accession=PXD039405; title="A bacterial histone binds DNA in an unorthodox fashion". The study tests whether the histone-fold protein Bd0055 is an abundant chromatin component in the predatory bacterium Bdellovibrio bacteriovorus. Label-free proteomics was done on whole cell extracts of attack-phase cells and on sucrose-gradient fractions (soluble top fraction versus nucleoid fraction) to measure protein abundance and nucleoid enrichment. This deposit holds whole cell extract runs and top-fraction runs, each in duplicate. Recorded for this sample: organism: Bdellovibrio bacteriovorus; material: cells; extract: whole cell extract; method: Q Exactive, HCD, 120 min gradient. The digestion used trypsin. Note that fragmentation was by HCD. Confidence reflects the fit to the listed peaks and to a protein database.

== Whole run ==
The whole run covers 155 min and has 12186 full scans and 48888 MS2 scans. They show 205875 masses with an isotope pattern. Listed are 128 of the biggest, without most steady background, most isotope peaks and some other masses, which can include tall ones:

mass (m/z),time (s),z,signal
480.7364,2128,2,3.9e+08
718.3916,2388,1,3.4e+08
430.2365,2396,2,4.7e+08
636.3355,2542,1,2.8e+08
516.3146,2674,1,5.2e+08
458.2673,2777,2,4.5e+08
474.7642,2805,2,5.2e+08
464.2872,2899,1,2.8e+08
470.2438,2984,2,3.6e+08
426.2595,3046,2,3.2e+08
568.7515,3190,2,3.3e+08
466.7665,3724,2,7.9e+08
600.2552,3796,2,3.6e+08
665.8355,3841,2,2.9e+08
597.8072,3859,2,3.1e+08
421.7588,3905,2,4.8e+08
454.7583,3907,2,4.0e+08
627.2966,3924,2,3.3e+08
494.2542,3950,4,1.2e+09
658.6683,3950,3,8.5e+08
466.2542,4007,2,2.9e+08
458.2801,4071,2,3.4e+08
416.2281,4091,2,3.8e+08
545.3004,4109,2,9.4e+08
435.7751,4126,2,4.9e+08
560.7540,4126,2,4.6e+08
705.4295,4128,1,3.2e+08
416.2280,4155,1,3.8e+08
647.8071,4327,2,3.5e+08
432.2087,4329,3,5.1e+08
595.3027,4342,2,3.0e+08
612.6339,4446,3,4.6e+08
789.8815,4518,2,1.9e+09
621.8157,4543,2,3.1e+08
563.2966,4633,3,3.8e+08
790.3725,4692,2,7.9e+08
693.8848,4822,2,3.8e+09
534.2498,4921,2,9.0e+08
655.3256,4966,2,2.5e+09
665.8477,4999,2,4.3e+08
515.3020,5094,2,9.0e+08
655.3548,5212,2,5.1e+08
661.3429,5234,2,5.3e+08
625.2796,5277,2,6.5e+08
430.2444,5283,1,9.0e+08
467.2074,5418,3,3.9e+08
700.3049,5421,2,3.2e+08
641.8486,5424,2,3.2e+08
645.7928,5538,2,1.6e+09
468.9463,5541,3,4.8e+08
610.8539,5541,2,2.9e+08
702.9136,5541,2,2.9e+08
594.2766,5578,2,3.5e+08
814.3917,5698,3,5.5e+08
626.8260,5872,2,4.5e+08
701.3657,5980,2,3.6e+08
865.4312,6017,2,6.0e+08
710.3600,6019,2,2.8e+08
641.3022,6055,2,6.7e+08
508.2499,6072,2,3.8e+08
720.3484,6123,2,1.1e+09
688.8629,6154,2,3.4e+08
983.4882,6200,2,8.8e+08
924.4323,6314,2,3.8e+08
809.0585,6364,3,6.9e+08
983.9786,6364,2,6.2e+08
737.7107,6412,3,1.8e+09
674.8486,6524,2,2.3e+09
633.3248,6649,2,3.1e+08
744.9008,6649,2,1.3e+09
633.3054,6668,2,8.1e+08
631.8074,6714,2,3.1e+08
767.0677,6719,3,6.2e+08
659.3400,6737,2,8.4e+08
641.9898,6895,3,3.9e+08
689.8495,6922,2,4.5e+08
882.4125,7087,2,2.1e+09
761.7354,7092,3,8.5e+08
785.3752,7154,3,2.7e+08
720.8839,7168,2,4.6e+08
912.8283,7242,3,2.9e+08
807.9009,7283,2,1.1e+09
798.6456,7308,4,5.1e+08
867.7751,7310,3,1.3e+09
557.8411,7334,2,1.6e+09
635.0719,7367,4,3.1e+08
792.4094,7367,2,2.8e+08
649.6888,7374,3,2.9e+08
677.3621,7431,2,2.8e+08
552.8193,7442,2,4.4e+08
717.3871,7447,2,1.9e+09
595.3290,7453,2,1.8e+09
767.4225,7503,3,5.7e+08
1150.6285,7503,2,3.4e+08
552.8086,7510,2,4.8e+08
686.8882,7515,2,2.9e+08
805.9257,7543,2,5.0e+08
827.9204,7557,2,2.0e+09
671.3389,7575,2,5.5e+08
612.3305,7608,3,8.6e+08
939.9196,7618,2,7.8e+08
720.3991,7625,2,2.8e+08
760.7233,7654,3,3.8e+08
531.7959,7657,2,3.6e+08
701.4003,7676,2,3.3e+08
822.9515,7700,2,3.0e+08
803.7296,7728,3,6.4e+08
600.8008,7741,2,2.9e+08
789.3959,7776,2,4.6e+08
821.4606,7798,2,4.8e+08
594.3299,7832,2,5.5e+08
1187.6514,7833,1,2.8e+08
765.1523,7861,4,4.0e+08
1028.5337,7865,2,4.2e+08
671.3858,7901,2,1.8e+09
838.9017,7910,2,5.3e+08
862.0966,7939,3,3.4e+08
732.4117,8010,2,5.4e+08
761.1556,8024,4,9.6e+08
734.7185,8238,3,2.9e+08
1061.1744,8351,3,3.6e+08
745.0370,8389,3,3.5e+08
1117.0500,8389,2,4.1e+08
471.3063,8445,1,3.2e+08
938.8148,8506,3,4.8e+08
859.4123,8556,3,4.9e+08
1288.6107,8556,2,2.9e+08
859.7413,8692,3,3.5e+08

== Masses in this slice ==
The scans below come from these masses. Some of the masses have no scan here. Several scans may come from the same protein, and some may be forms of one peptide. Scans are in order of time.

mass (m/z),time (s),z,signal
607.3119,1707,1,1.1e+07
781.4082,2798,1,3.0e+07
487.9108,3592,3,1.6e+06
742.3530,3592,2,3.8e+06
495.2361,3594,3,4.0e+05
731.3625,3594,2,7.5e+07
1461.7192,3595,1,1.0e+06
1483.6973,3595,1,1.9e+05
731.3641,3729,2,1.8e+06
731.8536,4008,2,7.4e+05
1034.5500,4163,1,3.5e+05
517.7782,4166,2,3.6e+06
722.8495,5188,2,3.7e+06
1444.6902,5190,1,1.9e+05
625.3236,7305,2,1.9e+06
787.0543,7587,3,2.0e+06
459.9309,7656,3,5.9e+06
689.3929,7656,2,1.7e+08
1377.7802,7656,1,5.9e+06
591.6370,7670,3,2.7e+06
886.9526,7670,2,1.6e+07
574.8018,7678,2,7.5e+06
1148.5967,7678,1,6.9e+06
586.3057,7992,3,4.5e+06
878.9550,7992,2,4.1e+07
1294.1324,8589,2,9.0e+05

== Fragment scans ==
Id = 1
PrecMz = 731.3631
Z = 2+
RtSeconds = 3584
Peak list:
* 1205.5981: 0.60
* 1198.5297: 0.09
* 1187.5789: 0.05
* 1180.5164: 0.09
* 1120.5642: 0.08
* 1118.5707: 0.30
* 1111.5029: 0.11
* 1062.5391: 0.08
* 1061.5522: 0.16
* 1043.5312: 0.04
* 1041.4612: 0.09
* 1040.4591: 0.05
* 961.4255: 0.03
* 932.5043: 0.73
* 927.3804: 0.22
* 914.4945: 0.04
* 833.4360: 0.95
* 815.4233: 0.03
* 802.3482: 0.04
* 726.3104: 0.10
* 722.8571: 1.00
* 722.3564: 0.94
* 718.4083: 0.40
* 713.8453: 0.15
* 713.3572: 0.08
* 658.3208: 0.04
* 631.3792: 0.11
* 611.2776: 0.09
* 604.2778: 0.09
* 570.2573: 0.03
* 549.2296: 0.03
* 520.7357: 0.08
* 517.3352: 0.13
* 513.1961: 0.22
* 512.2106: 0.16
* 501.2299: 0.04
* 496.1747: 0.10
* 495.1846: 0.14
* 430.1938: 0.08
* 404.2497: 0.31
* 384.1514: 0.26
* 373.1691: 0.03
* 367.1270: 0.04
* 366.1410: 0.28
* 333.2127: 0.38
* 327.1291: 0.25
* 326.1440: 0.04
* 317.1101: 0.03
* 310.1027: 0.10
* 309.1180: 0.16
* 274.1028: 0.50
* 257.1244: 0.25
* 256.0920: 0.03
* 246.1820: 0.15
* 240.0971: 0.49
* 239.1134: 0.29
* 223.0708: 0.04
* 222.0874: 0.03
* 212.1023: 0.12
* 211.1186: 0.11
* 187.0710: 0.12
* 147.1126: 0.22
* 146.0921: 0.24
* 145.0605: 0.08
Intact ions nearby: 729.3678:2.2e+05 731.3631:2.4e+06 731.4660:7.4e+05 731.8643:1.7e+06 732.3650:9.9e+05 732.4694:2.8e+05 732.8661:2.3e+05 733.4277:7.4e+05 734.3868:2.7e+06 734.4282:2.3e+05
Peak assignments: parent-H2O(2+)+i (722.86) | y8 (833.44) | parent-H2O(2+) (722.36) | y9 (932.50) | y12 (1205.60) | int. SGE (274.10) | b2-NH3 (240.10) | y7 (718.41) | y3 (333.21) | y4 (404.25) | y11 (1118.57) | b2-H2O (239.11) | b4-NH3 (384.15) | b2 (257.12) | b3-NH3 (327.13) | b5-NH3 (513.20) | y1 (147.11) | b9-H2O (927.38) | b5-H2O (512.21) | y10 (1061.55) | y2 (246.18) | y5 (517.34) | int. GE (187.07) | b11-H2O (1111.50) | y6 (631.38) | b7-H2O (726.31) | b12-H2O (1198.53) | b6-H2O (611.28) | int. SG (145.06) | int. DSNL (430.19) | b10-H2O (1040.46) | y12-H2O (1187.58) | b3-H2O (326.14) | y9-H2O (914.49) | y10-H2O (1043.53) | y8-H2O (815.42) | int. DSN (317.11) | int. SGEV (373.17) | int. SGE-H2O (256.09)
Putative peptide: QQSGEVDSNLASVK
Estimated probability: 99%

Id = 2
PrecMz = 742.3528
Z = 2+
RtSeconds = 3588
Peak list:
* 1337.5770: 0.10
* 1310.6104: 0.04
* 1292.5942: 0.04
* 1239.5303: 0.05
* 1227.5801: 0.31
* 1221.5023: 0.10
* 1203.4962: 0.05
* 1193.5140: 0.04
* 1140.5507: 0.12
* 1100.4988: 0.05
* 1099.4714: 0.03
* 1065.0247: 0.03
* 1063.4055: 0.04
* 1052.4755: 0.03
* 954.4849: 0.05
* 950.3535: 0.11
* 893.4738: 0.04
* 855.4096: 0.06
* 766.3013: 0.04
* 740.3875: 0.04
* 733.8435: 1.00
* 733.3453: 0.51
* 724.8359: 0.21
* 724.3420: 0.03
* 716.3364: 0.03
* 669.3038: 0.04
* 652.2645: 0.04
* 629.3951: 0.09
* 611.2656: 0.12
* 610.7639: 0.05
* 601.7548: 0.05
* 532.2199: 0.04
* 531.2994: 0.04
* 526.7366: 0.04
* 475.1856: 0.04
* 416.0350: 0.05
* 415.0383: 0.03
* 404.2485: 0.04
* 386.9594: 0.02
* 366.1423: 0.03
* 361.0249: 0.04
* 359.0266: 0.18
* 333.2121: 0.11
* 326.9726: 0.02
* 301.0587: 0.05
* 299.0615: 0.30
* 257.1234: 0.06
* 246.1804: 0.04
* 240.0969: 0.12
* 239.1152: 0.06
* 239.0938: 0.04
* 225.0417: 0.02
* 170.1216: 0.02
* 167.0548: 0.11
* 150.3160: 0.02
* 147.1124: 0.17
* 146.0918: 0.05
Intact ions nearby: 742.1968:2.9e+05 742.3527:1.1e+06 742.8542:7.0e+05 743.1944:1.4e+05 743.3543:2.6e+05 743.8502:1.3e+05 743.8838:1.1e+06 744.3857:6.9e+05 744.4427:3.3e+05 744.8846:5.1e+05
Compared with scan 1, this peptide measures about 21.98 Da heavier. Shared peaks include scan 1's b2, y1, y2, y3 and y4. Shifted by that mass: that scan's y8 to 855.41, y9 to 954.48, y11 to 1140.55, y12 to 1227.58.
Peak assignments: parent-NH3(2+) (733.84) | parent-H2O(2+) (733.35) | y12 (1227.58) | y1 (147.11) | b2-NH3 (240.10) | y11 (1140.55) | y3 (333.21) | b12-NH3 (1221.50) | b2 (257.12) | y8 (855.41) | b2-H2O (239.12) | y9 (954.48) | b7 (766.30) | y4 (404.25) | y2 (246.18)
Putative peptide: QQSGEVDSNLASVK with a sodium ion in place of a proton (+21.982 Da) (unlocalised)
Estimated probability: 90%

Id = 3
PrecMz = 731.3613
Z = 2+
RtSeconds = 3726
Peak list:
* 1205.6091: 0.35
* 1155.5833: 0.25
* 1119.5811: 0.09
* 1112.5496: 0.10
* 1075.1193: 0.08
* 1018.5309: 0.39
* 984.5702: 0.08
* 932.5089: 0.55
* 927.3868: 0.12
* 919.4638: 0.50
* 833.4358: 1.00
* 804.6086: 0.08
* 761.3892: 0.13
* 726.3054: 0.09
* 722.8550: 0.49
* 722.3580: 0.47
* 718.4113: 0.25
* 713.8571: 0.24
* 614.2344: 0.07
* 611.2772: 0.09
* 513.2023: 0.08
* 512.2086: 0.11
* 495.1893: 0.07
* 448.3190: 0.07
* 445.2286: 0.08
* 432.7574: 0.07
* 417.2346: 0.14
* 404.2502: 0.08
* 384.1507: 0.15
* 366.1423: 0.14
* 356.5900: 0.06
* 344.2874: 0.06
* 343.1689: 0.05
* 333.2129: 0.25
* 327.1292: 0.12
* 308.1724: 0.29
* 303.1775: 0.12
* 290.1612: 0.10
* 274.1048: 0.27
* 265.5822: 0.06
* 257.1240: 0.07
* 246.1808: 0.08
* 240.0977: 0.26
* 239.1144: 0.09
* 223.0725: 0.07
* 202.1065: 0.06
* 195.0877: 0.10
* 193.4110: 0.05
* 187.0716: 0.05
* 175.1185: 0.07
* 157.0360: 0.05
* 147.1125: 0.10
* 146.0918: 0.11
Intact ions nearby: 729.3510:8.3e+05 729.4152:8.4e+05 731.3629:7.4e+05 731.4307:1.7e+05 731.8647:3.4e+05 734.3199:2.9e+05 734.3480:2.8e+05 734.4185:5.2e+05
The same precursor as scan 1, but 2 min later. The peaks in common include scan 1's y1, y2, y3, y4, y7, y8, y9 and y12.
Peak assignments: y8 (833.44) | y9 (932.51) | parent-NH3(2+) (722.86) | parent-H2O(2+) (722.36) | y12 (1205.61) | int. SGE (274.10) | b2-NH3 (240.10) | y3 (333.21) | y7 (718.41) | b4-NH3 (384.15) | b3-NH3 (327.13) | b9-H2O (927.39) | b5-H2O (512.21) | y1 (147.11) | b2-H2O (239.11) | b7-H2O (726.31) | b6-H2O (611.28) | y2 (246.18) | y4 (404.25) | b2 (257.12) | int. GE (187.07)
Putative peptide: QQSGEVDSNLASVK
Estimated probability: 99%
Apparently also in the isolation window: HGIHVGTPVFDGAR (2+), giving y1 (175.12) | b2 (195.09) | y3 (303.18) | b3 (308.17) | b4 (445.23) | y7 (761.39) | y9 (919.46) | y10 (1018.53) | y11 (1155.58)

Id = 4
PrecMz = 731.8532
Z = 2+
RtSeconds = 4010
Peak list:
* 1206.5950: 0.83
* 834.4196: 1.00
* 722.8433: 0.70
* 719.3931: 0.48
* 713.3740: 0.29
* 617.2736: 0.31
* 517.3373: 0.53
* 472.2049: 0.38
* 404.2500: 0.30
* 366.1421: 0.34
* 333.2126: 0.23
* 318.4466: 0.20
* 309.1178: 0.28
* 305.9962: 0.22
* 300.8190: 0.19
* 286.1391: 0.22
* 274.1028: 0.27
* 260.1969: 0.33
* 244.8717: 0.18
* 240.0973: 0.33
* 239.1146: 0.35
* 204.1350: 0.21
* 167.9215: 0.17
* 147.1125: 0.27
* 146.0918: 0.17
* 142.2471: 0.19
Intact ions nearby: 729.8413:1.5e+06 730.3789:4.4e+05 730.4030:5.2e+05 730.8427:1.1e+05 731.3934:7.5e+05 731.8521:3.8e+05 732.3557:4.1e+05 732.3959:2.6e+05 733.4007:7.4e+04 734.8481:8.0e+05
Against scan 1, this peptide measures about 0.98 Da heavier. Recurring here: that scan's y1, y3, y4 and y5. Shifted by that mass: that scan's y7 to 719.39, y8 to 834.42.
Peak assignments: y8 (834.42) | parent-H2O(2+) (722.84) | y5 (517.34) | y7 (719.39) | b2-H2O (239.11) | b2-NH3 (240.10) | y4 (404.25) | y1 (147.11) | int. SGE (274.10) | y3 (333.21) | int. GEV (286.14)
Putative peptide: QQSGEVDSN[+0.9840]LASVK
Estimated probability: 98%

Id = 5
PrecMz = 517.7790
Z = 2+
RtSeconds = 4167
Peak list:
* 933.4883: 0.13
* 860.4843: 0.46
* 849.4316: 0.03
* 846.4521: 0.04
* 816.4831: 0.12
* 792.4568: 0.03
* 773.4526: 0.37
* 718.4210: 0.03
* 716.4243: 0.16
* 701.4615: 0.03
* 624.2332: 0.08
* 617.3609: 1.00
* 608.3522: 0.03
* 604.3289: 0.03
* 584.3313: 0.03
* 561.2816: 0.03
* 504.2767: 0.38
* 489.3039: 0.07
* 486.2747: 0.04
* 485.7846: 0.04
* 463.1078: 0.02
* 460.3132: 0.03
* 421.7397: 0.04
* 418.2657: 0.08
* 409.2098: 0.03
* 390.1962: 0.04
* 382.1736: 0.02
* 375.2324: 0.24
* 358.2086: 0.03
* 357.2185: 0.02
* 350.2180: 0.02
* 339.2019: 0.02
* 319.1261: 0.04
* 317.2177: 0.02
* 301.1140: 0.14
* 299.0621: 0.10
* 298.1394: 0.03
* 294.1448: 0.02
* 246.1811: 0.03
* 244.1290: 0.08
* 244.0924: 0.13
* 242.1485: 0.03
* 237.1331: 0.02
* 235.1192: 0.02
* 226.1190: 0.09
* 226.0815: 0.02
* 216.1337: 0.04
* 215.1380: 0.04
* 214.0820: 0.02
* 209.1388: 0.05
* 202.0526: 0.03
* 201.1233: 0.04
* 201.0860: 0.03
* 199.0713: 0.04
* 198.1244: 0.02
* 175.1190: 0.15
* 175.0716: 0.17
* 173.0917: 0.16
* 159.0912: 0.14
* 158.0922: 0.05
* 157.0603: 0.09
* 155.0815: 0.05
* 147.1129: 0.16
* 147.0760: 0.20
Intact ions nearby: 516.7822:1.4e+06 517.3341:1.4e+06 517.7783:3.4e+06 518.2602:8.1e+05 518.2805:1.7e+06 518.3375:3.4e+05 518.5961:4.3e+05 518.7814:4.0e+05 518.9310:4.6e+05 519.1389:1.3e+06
Peak assignments: y5 (617.36) | y8 (860.48) | y4 (504.28) | y7 (773.45) | y3 (375.23) | a2 (147.08) | b2 (175.07) | y6 (716.42) | y1 (175.12) | b4-H2O (301.11) | b3-H2O (244.09) | b2-H2O (157.06) | int. SGV-H2O (226.12) | int. SGV (244.13) | y1-NH3 (158.09) | b4 (319.13) | y8-H2O(2+) (421.74) | int. SI (201.12) | y3-NH3 (358.21)
Putative peptide: SSSGVLESIR
Estimated probability: 99%

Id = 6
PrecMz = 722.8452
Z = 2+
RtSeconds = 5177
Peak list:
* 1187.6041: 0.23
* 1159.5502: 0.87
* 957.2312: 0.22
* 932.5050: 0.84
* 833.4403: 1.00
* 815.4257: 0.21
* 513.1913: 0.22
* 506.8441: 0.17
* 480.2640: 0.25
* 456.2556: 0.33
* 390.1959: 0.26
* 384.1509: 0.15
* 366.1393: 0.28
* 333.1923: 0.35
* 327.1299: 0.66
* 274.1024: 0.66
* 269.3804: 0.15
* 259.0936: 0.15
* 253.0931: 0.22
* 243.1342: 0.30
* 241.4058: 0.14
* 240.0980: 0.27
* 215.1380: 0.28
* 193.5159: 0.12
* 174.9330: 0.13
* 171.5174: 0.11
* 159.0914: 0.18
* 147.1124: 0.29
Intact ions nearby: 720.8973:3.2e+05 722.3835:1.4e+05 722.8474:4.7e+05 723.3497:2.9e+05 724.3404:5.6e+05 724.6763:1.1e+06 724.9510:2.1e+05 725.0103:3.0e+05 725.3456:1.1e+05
Against scan 3, this peptide measures about 17.03 Da lighter. The peaks in common include scan 3's y1, y8 and y9. Shifted by that mass: that scan's b2 to 240.10.
Peak assignments: y8 (833.44) | y9 (932.51) | int. SGE (274.10) | b3 (327.13) | y1 (147.11) | b4-H2O (366.14) | b2 (240.10) | b5 (513.19) | y8-H2O (815.43) | b4 (384.15)
Putative peptide: [-17.0265]-QQSGEVDSNLASVK
Estimated probability: 90%

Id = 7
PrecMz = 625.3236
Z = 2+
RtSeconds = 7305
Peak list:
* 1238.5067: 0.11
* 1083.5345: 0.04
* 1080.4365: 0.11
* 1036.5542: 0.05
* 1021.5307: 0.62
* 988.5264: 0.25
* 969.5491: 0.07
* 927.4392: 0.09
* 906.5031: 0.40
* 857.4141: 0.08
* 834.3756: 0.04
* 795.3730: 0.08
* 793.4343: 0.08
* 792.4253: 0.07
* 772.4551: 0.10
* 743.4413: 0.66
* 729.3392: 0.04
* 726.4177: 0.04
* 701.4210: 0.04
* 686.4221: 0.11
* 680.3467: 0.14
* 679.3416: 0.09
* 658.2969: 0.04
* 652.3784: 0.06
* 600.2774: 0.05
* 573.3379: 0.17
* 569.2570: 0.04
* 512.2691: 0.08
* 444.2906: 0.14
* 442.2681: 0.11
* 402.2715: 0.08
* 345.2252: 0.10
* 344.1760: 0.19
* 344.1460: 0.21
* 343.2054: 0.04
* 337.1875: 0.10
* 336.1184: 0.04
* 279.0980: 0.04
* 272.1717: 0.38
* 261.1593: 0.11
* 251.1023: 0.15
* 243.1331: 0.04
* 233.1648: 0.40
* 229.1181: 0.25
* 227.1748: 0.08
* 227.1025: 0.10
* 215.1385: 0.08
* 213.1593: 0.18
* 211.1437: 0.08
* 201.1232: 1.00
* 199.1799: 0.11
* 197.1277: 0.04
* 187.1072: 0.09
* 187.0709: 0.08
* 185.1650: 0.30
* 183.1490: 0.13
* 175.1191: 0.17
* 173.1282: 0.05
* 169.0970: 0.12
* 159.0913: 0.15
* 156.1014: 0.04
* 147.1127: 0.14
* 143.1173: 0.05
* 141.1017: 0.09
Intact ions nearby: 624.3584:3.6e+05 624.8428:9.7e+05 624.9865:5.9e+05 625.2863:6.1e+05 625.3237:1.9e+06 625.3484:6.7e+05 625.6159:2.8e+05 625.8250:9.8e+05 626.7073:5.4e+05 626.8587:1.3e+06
Peak assignments: a2 (201.12) | y7 (743.44) | y9 (1021.53) | y8 (906.50) | b2 (229.12) | b3 (344.15) | y1 (175.12) | y5 (573.34) | int. DY-CO (251.10) | y4 (444.29) | y6 (686.42) | y3 (345.23) | int. LE-CO (215.14) | int. DYG (336.12) | int. LE (243.13) | int. DY (279.10) | y7-NH3 (726.42)
Putative peptide: DIDYGLEVGIR
Estimated probability: 99%

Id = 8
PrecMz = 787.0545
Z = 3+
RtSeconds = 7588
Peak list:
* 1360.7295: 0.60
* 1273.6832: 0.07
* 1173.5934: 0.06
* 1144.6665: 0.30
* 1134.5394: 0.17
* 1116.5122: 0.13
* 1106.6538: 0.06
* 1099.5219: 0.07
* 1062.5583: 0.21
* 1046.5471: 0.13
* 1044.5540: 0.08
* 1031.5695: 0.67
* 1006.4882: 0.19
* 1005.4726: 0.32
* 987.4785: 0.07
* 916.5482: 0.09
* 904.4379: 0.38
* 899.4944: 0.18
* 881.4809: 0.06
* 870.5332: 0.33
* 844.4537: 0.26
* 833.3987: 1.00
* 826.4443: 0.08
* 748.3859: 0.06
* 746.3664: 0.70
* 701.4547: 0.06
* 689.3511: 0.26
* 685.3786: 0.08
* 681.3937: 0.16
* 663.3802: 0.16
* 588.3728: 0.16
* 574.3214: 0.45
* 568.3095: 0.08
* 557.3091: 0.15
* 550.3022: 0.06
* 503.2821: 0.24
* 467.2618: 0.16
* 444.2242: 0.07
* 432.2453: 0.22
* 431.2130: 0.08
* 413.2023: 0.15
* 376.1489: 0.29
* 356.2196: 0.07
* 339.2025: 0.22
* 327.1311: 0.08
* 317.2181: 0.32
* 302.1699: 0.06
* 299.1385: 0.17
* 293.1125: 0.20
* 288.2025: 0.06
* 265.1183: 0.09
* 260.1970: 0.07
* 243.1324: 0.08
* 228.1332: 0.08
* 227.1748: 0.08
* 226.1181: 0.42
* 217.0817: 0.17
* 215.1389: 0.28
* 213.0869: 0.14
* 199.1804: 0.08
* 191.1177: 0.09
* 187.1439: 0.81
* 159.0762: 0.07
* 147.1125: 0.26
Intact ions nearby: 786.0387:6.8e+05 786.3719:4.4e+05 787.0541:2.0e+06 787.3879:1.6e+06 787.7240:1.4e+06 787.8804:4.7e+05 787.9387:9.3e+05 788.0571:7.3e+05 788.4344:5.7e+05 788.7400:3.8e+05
Peak assignments: y9 (833.40) | y8 (746.37) | y6 (574.32) | int. PQ (226.12) | y10 (904.44) | y3 (317.22) | y11 (1005.47) | y7 (689.35) | y1 (147.11) | y5 (503.28) | int. PQL (339.20) | y4 (432.25) | b10 (1062.56) | int. YE (293.11) | b9 (899.49) | int. YY-CO (299.14) | y12 (1134.54) | int. PQLGA (467.26) | b5 (557.31) | y12-H2O (1116.51) | int. YE-CO (265.12) | a2 (191.12) | int. PQLGAT (568.31) | int. YY (327.13) | b10-H2O (1044.55) | int. AS (159.08) | y11-H2O (987.48) | b4 (444.22) | y2 (260.20) | b9-H2O (881.48)
Putative peptide: FAPQLGATLYYETASGDAADGLK
Estimated probability: 99%
Apparently also in the isolation window: TISEIDSQISQLIK (2+), giving b2 (215.14) | b3 (302.17) | b4 (431.21) | y5 (588.37) | y6 (701.45) | y8 (916.55) | y9 (1031.57) | y12 (1360.73)

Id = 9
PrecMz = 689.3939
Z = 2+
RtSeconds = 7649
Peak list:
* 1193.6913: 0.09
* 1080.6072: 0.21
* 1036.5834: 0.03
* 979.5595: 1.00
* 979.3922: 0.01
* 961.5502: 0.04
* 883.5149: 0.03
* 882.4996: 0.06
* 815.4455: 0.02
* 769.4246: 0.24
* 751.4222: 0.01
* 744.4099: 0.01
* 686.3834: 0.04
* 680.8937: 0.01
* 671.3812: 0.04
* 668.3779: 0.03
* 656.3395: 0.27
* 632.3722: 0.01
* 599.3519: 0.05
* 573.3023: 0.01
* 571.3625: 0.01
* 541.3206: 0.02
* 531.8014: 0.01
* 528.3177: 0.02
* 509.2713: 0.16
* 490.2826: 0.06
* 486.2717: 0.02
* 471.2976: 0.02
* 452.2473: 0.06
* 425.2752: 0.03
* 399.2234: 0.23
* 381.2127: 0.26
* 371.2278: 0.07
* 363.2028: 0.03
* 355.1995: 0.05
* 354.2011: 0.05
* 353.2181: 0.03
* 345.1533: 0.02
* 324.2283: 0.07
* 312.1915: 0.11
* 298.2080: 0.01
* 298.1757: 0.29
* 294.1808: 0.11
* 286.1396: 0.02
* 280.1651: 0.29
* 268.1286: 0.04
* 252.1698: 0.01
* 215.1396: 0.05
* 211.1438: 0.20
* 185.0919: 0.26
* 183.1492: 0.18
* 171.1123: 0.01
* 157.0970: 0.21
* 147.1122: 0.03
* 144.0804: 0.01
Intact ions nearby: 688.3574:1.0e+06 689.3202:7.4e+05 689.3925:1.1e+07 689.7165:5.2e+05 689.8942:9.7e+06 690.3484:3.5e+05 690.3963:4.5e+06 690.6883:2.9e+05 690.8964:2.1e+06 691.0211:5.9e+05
Peak assignments: y9 (979.56) | b3-H2O (280.17) | b3 (298.18) | y6 (656.34) | b2 (185.09) | y3 (381.21) | y7 (769.42) | b4 (399.22) | a2 (157.10) | y10 (1080.61) | int. PL (211.14) | int. PL-CO (183.15) | y5 (509.27) | int. PLT (312.19) | y2 (294.18) | y11 (1193.69) | int. PII (324.23) | a4 (371.23) | y4 (452.25) | y8 (882.50) | y9(2+) (490.28) | int. LT (215.14) | int. PIIFGA (599.35) | y9-H2O (961.55) | y1 (147.11) | y3-H2O (363.20) | int. LTPI (425.28) | int. PIIFG (528.32) | int. PIIF (471.30) | y10-H2O(2+) (531.80)
Putative peptide: SPLTPIIFGASFK
Estimated probability: 99%

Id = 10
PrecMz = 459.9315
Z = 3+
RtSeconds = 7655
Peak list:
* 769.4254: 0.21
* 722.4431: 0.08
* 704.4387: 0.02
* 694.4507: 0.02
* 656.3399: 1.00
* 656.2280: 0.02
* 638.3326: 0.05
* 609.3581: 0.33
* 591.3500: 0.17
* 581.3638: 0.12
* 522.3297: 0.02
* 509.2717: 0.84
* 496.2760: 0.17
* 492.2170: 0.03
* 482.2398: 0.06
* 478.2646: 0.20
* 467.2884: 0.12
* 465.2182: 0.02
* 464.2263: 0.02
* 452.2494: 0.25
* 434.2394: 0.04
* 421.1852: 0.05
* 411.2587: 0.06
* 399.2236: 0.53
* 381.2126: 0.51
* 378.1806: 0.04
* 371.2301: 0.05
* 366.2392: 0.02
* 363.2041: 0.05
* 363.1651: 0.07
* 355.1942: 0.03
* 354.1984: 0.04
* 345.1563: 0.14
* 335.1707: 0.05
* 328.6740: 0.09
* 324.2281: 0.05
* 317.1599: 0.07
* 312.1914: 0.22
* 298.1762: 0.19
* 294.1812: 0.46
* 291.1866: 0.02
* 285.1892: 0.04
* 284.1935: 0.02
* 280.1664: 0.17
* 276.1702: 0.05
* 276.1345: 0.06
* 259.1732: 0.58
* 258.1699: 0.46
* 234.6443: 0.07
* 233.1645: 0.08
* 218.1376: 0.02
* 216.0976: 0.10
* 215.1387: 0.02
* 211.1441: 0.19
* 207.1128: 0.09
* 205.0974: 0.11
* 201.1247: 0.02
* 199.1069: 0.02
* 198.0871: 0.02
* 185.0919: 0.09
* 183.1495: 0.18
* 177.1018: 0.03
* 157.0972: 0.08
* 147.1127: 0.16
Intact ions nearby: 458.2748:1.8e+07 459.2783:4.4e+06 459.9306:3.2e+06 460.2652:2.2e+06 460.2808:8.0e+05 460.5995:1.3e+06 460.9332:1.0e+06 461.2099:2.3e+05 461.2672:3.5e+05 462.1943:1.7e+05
Same neutral mass as scan 9, at another charge and at about the same time. Recurring here: that scan's b4, y1, y2, y3, y4, y5, y6 and y7.
Peak assignments: y6 (656.34) | y5 (509.27) | b4 (399.22) | y3 (381.21) | y2 (294.18) | b6 (609.36) | y4 (452.25) | int. PLT (312.19) | y7 (769.43) | b5-H2O (478.26) | b3 (298.18) | int. PL (211.14) | int. PL-CO (183.15) | b5 (496.28) | b6-H2O (591.35) | b3-H2O (280.17) | y1 (147.11) | a6 (581.36) | int. FG (205.10) | int. GAS (216.10) | b2 (185.09) | y6(2+) (328.67) | a2 (157.10) | b7 (722.44) | int. FGAS (363.17) | int. FGA (276.13) | y3-H2O (363.20) | a4 (371.23) | y6-H2O (638.33) | y2-H2O (276.17) | int. PII (324.23) | y4-H2O (434.24) | int. FG-CO (177.10) | int. PLTPI (522.33) | b7-H2O (704.44) | int. LT (215.14) | a7 (694.45) | int. GAS-H2O (198.09) | int. TP (199.11)
Putative peptide: SPLTPIIFGASFK
Estimated probability: 99%

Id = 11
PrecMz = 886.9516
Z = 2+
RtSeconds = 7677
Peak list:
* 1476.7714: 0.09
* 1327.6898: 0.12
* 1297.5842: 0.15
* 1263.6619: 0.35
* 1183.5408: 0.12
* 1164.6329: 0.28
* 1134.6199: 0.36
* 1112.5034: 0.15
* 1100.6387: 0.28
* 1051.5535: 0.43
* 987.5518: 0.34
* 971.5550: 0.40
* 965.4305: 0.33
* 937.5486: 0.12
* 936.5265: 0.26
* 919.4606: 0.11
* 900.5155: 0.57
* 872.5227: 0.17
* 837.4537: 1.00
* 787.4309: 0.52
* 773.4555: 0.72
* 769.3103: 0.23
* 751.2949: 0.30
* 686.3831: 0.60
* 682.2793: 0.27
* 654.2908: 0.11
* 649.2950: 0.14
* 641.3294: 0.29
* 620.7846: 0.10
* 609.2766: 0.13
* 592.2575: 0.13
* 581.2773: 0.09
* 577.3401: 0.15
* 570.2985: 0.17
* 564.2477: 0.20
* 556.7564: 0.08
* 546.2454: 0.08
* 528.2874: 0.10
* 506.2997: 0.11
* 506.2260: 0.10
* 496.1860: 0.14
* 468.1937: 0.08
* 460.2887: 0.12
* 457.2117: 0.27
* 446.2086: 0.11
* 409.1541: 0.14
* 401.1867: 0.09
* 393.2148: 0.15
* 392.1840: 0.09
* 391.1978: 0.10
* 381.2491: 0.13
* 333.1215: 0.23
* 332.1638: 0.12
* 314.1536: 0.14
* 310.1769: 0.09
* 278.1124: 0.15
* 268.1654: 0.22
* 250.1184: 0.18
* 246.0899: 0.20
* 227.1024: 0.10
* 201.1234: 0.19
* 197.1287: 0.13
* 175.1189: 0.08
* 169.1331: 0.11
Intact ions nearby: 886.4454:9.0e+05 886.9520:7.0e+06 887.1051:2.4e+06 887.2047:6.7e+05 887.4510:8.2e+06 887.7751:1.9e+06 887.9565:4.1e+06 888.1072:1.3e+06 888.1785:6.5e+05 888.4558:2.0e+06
Peak assignments: y7 (837.45) | y7-CH4SO (773.46) | y9 (1051.55) | y9-CH4SO (987.55) | y5 (641.33) | y10 (1164.63) | y10-CH4SO (1100.64) | y3 (457.21) | y8 (936.53) | int. SMN (333.12) | int. PVA (268.17) | b2 (201.12) | y4 (570.30) | y8-CH4SO (872.52) | y3-CH4SO (393.21) | int. SMNY (496.19) | int. MNY (409.15) | b3-H2O (314.15) | b5 (609.28) | int. PVAL (381.25) | y11 (1327.69) | b3 (332.16) | y4-CH4SO (506.30) | b4 (446.21) | int. PVALM[+15.9949] (528.29) | int. NYLD (506.23) | int. NYL (391.20) | a5 (581.28) | int. YLD (392.18) | y2 (310.18)
Putative peptide: ISMNYLDVPVALM[+15.9949]YK
Estimated probability: 99%

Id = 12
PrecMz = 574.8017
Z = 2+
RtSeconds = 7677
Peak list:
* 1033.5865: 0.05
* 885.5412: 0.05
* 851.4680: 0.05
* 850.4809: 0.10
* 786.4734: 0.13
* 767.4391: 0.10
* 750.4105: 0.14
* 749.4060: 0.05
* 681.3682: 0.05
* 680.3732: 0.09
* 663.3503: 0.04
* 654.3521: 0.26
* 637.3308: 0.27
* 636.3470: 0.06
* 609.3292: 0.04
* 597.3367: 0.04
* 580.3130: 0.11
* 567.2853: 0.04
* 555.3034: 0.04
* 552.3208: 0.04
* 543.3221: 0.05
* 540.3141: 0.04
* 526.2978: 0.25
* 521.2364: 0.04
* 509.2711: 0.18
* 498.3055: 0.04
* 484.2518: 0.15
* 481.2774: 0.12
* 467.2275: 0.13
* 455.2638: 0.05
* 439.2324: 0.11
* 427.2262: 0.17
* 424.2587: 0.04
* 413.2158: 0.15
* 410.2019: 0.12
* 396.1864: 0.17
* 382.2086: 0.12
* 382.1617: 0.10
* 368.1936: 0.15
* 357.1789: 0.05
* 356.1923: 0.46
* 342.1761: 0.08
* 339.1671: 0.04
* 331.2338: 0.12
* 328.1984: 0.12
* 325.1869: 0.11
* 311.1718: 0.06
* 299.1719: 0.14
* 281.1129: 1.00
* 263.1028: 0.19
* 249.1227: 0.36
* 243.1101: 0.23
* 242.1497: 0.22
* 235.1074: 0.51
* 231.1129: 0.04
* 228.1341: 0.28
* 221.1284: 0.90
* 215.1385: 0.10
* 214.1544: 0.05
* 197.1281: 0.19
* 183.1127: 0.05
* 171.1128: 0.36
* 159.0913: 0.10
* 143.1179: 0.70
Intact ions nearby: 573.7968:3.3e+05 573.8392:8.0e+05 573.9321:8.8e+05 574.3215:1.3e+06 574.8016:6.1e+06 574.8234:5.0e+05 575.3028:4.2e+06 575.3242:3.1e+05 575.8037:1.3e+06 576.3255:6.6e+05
Peak assignments: y2 (281.11) | int. TF-CO (221.13) | a2 (143.12) | int. NLQ (356.19) | int. TF (249.12) | b2 (171.11) | b3 (228.13) | b7-NH3 (637.33) | b7 (654.35) | b6 (526.30) | int. GAN (243.11) | int. LQ (242.15) | int. IT-H2O (197.13) | y2-H2O (263.10) | b6-NH3 (509.27) | int. ANLQ (427.23) | b5-NH3 (396.19) | b5 (413.22) | b8-NH3 (750.41) | b4 (299.17) | y3 (382.16) | int. IT (215.14) | b9-H2O (850.48) | b8 (767.44) | int. VGAN (342.18) | b7-H2O (636.35) | int. LQ-CO (214.15) | b9-NH3 (851.47) | a6 (498.31) | int. TF-H2O (231.11)
Putative peptide: AVGANLQITFD
Estimated probability: 99%

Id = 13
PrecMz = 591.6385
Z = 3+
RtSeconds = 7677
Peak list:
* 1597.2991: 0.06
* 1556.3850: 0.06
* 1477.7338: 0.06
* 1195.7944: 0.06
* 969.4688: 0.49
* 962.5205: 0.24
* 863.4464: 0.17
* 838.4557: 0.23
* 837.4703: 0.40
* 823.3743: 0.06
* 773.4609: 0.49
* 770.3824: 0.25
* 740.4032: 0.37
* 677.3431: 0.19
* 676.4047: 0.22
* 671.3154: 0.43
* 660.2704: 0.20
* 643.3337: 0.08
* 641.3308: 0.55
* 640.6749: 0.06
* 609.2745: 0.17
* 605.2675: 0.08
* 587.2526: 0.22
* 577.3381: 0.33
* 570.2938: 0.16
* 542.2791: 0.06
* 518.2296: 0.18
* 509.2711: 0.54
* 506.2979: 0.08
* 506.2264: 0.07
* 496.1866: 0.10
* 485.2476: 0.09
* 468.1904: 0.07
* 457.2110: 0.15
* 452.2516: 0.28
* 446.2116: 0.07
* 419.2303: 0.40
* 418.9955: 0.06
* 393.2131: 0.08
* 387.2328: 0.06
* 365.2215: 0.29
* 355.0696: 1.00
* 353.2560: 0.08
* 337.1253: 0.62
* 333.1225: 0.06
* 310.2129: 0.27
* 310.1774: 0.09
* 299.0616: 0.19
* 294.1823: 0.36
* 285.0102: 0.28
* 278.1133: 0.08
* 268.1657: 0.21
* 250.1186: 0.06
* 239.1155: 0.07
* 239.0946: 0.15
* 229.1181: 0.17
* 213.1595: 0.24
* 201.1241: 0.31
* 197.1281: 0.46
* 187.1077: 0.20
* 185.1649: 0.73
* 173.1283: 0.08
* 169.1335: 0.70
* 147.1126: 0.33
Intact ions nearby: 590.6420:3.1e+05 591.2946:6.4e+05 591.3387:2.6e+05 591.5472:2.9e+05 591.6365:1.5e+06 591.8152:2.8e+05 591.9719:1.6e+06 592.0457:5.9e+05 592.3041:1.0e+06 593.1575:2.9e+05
The same neutral mass as scan 11, at another charge and at about the same time. Recurring here: that scan's b2, b4, b5, y2, y3, y4, y5 and y7.
Peak assignments: y5 (641.33) | y7-CH4SO (773.46) | y7(2+) (419.23) | y7 (837.47) | y6 (740.40) | y1 (147.11) | y5-CH4SO (577.34) | b2 (201.12) | y6-CH4SO (676.40) | int. PVA (268.17) | b5 (609.27) | y4 (570.29) | y3 (457.21) | int. SMNY (496.19) | y2 (310.18) | a2 (173.13) | y3-CH4SO (393.21) | y4-CH4SO (506.30) | int. NYLD (506.23) | b4 (446.21) | int. SMN (333.12) | y7-CH4SO(2+) (387.23)
Putative peptide: ISMNYLDVPVALM[+15.9949]YK
Estimated probability: 99%

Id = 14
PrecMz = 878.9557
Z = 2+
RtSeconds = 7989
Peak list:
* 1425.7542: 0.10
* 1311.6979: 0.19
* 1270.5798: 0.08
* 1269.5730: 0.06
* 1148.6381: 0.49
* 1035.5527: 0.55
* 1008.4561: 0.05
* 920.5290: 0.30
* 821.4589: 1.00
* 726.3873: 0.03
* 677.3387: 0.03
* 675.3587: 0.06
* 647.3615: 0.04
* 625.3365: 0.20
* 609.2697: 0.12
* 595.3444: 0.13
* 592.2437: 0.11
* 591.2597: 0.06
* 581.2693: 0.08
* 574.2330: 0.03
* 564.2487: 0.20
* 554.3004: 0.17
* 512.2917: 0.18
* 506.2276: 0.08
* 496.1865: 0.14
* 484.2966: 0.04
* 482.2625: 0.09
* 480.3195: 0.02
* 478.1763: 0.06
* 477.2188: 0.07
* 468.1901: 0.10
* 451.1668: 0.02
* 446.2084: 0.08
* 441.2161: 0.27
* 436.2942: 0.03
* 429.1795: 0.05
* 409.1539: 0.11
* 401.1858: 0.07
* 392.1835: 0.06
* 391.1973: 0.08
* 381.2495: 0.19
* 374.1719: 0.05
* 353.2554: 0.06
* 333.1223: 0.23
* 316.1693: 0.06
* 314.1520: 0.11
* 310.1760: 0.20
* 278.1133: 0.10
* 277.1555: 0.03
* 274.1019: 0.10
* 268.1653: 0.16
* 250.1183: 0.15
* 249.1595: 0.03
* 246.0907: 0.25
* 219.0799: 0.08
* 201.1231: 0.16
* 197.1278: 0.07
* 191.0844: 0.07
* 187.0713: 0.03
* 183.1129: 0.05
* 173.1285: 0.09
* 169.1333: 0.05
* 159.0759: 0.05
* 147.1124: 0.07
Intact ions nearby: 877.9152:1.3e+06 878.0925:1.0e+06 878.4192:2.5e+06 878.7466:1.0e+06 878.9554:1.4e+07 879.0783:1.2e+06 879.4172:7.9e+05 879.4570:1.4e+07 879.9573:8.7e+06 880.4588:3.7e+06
Against scan 11, this peptide measures about 15.99 Da lighter. Recurring here: that scan's b2, b4, b5 and y2. Shifted by that mass: that scan's y3 to 441.22, y4 to 554.30, y5 to 625.34, y7 to 821.46, y8 to 920.53.
Peak assignments: y7 (821.46) | y9 (1035.55) | y10 (1148.64) | y8 (920.53) | y3 (441.22) | int. MN (246.09) | int. SMN (333.12) | y2 (310.18) | y5 (625.34) | y11 (1311.70) | int. PVAL (381.25) | int. PVALM (512.29) | y4 (554.30) | int. PVA (268.17) | b2 (201.12) | int. NY-CO (250.12) | int. SMNY (496.19) | b5 (609.27) | b3-H2O (314.15) | b5-NH3 (592.24) | int. MNY (409.15) | y12 (1425.75) | int. NY (278.11) | a2 (173.13) | int. NYL (391.20) | int. NYLD (506.23) | b4 (446.21) | int. SM (219.08) | y1 (147.11) | int. SM-CO (191.08) | int. VP (197.13) | int. ALM (316.17) | int. YLD (392.18) | b5-H2O (591.26) | b4-NH3 (429.18) | int. VP-CO (169.13) | b2-H2O (183.11) | int. YL-CO (249.16) | int. YL (277.16)
Putative peptide: ISMNYLDVPVALMYK
Estimated probability: 99%

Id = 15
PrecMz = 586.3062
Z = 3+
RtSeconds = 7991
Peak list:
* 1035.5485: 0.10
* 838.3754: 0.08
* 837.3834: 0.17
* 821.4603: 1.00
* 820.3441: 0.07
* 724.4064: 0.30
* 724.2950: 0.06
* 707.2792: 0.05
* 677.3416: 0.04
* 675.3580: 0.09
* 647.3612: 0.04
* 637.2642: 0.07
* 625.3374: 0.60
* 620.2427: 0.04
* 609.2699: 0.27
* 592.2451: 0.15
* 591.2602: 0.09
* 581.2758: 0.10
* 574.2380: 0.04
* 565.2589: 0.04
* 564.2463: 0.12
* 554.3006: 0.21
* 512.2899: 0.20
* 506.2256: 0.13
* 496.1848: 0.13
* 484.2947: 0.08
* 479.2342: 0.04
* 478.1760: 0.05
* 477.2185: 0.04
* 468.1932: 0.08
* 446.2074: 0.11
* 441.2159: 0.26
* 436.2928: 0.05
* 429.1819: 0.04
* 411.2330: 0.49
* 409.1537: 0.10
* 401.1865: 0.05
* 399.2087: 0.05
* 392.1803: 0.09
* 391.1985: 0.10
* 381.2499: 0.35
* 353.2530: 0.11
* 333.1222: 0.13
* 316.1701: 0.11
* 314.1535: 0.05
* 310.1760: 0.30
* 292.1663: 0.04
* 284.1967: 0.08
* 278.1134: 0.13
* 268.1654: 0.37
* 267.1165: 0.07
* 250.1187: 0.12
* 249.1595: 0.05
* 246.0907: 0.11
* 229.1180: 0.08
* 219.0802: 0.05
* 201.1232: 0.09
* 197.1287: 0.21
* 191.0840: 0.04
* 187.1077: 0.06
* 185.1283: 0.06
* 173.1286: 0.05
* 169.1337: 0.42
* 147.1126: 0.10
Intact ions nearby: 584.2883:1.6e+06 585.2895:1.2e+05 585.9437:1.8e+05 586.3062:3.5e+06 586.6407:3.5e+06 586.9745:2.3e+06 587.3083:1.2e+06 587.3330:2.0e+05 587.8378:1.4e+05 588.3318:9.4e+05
The same neutral mass as scan 14, at another charge and at about the same time. Recurring here: that scan's b5, y1, y2, y3, y4, y5, y7 and y9.
Peak assignments: y7 (821.46) | y5 (625.34) | y7(2+) (411.23) | int. VP-CO (169.13) | int. PVA (268.17) | int. PVAL (381.25) | y2 (310.18) | y6 (724.41) | b5 (609.27) | y3 (441.22) | int. VP (197.13) | y4 (554.30) | int. PVALM (512.29) | b7 (837.38) | b5-NH3 (592.25) | int. SMNY (496.18) | int. NY (278.11) | int. SMN (333.12) | int. NYLD (506.23) | int. NY-CO (250.12) | b4 (446.21) | int. ALM (316.17) | int. MN (246.09) | a5 (581.28) | y1 (147.11) | y9 (1035.55) | int. MNY (409.15) | int. NYL (391.20) | b2 (201.12) | int. YLD (392.18) | b5-H2O (591.26) | int. PVALMY (675.36) | int. LD (229.12) | int. VAL (284.20) | int. AL (185.13) | a2 (173.13) | b3-H2O (314.15) | int. SM (219.08) | b4-NH3 (429.18) | y2-H2O (292.17) | int. ALMY (479.23) | int. SM-CO (191.08)
Putative peptide: ISMNYLDVPVALMYK
Estimated probability: 99%

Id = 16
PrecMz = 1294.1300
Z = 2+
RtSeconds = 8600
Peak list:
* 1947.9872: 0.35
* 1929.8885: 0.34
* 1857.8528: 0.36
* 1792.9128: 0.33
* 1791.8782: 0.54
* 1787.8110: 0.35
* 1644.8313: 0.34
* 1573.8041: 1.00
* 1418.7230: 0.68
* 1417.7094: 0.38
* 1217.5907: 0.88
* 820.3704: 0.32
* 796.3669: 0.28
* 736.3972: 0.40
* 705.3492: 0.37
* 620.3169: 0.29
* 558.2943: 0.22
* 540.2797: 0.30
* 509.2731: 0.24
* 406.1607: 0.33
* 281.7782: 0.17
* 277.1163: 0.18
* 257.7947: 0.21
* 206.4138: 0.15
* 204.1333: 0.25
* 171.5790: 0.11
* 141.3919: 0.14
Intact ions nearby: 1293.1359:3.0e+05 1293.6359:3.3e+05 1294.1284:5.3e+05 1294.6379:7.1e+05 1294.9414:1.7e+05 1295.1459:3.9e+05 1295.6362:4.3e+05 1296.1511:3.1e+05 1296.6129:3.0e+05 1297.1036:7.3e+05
Peak assignments: y16 (1573.80) | y12 (1217.59) | y18 (1791.88) | y14 (1417.71) | y7 (705.35) | y20 (1947.99) | y17 (1644.83) | b3 (406.16) | y8 (820.37) | y2 (204.13) | b2 (277.12)
Putative peptide: FEEYAGVFAGVSLGLNLDSDAEVGK
Estimated probability: 90%

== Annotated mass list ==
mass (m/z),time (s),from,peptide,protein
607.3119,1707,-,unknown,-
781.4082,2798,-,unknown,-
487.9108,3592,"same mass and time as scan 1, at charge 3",QQSGEVDSNLASVK,Outer membrane protein beta-barrel domain-containing protein (Q6MR08)
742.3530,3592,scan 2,"QQSGEVDSNLASVK plus a sodium ion in place of a proton (+21.982 Da), site not determined",Outer membrane protein beta-barrel domain-containing protein (Q6MR08)
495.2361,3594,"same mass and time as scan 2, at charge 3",QQSGEVDSNLASVK + a sodium ion in place of a proton (+21.982 Da) (site open),Outer membrane protein beta-barrel domain-containing protein (Q6MR08)
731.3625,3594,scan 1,QQSGEVDSNLASVK,Outer membrane protein beta-barrel domain-containing protein (Q6MR08)
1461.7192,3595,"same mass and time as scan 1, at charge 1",QQSGEVDSNLASVK,Outer membrane protein beta-barrel domain-containing protein (Q6MR08)
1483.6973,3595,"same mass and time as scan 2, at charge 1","QQSGEVDSNLASVK, carrying a sodium ion in place of a proton (+21.982 Da) at an undetermined site",Outer membrane protein beta-barrel domain-containing protein (Q6MR08)
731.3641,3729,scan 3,QQSGEVDSNLASVK,Outer membrane protein beta-barrel domain-containing protein (Q6MR08)
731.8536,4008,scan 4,QQSGEVDSN[+0.9840]LASVK,Outer membrane protein beta-barrel domain-containing protein (Q6MR08)
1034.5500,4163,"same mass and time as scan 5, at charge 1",SSSGVLESIR,tRNA (guanine-N(1)-)-methyltransferase C-terminal domain-containing protein (Q6ML98)
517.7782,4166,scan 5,SSSGVLESIR,tRNA (guanine-N(1)-)-methyltransferase C-terminal domain-containing protein (Q6ML98)
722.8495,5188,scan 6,[-17.0265]-QQSGEVDSNLASVK,Outer membrane protein beta-barrel domain-containing protein (Q6MR08)
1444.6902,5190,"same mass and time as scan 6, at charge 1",[-17.0265]-QQSGEVDSNLASVK,Outer membrane protein beta-barrel domain-containing protein (Q6MR08)
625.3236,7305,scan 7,DIDYGLEVGIR,Outer membrane protein beta-barrel domain-containing protein (Q6MR08)
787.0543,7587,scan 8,FAPQLGATLYYETASGDAADGLK,Outer membrane protein beta-barrel domain-containing protein (Q6MR08)
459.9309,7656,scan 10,SPLTPIIFGASFK,Outer membrane protein beta-barrel domain-containing protein (Q6MR08)
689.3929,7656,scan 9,SPLTPIIFGASFK,Outer membrane protein beta-barrel domain-containing protein (Q6MR08)
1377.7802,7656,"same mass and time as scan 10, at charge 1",SPLTPIIFGASFK,Outer membrane protein beta-barrel domain-containing protein (Q6MR08)
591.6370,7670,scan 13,ISMNYLDVPVALM[+15.9949]YK,Outer membrane protein beta-barrel domain-containing protein (Q6MR08)
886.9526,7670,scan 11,ISMNYLDVPVALM[+15.9949]YK,Outer membrane protein beta-barrel domain-containing protein (Q6MR08)
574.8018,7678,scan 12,AVGANLQITFD,Outer membrane protein beta-barrel domain-containing protein (Q6MR08)
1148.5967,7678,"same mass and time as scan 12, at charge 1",AVGANLQITFD,Outer membrane protein beta-barrel domain-containing protein (Q6MR08)
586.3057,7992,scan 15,ISMNYLDVPVALMYK,Outer membrane protein beta-barrel domain-containing protein (Q6MR08)
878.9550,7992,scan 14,ISMNYLDVPVALMYK,Outer membrane protein beta-barrel domain-containing protein (Q6MR08)
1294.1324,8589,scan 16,FEEYAGVFAGVSLGLNLDSDAEVGK,Outer membrane protein beta-barrel domain-containing protein (Q6MR08)

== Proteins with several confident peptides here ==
- Scans 1, 2, 3, 4, 6, 7, 8, 9, 10, 11, 12, 13, 14, 15 and 16: 7 peptides of Outer membrane protein beta-barrel domain-containing protein (Bd0293, Q6MR08). These scans cover residues 30-54, 99-138, 144-179 and 183-193 of its 193 residues.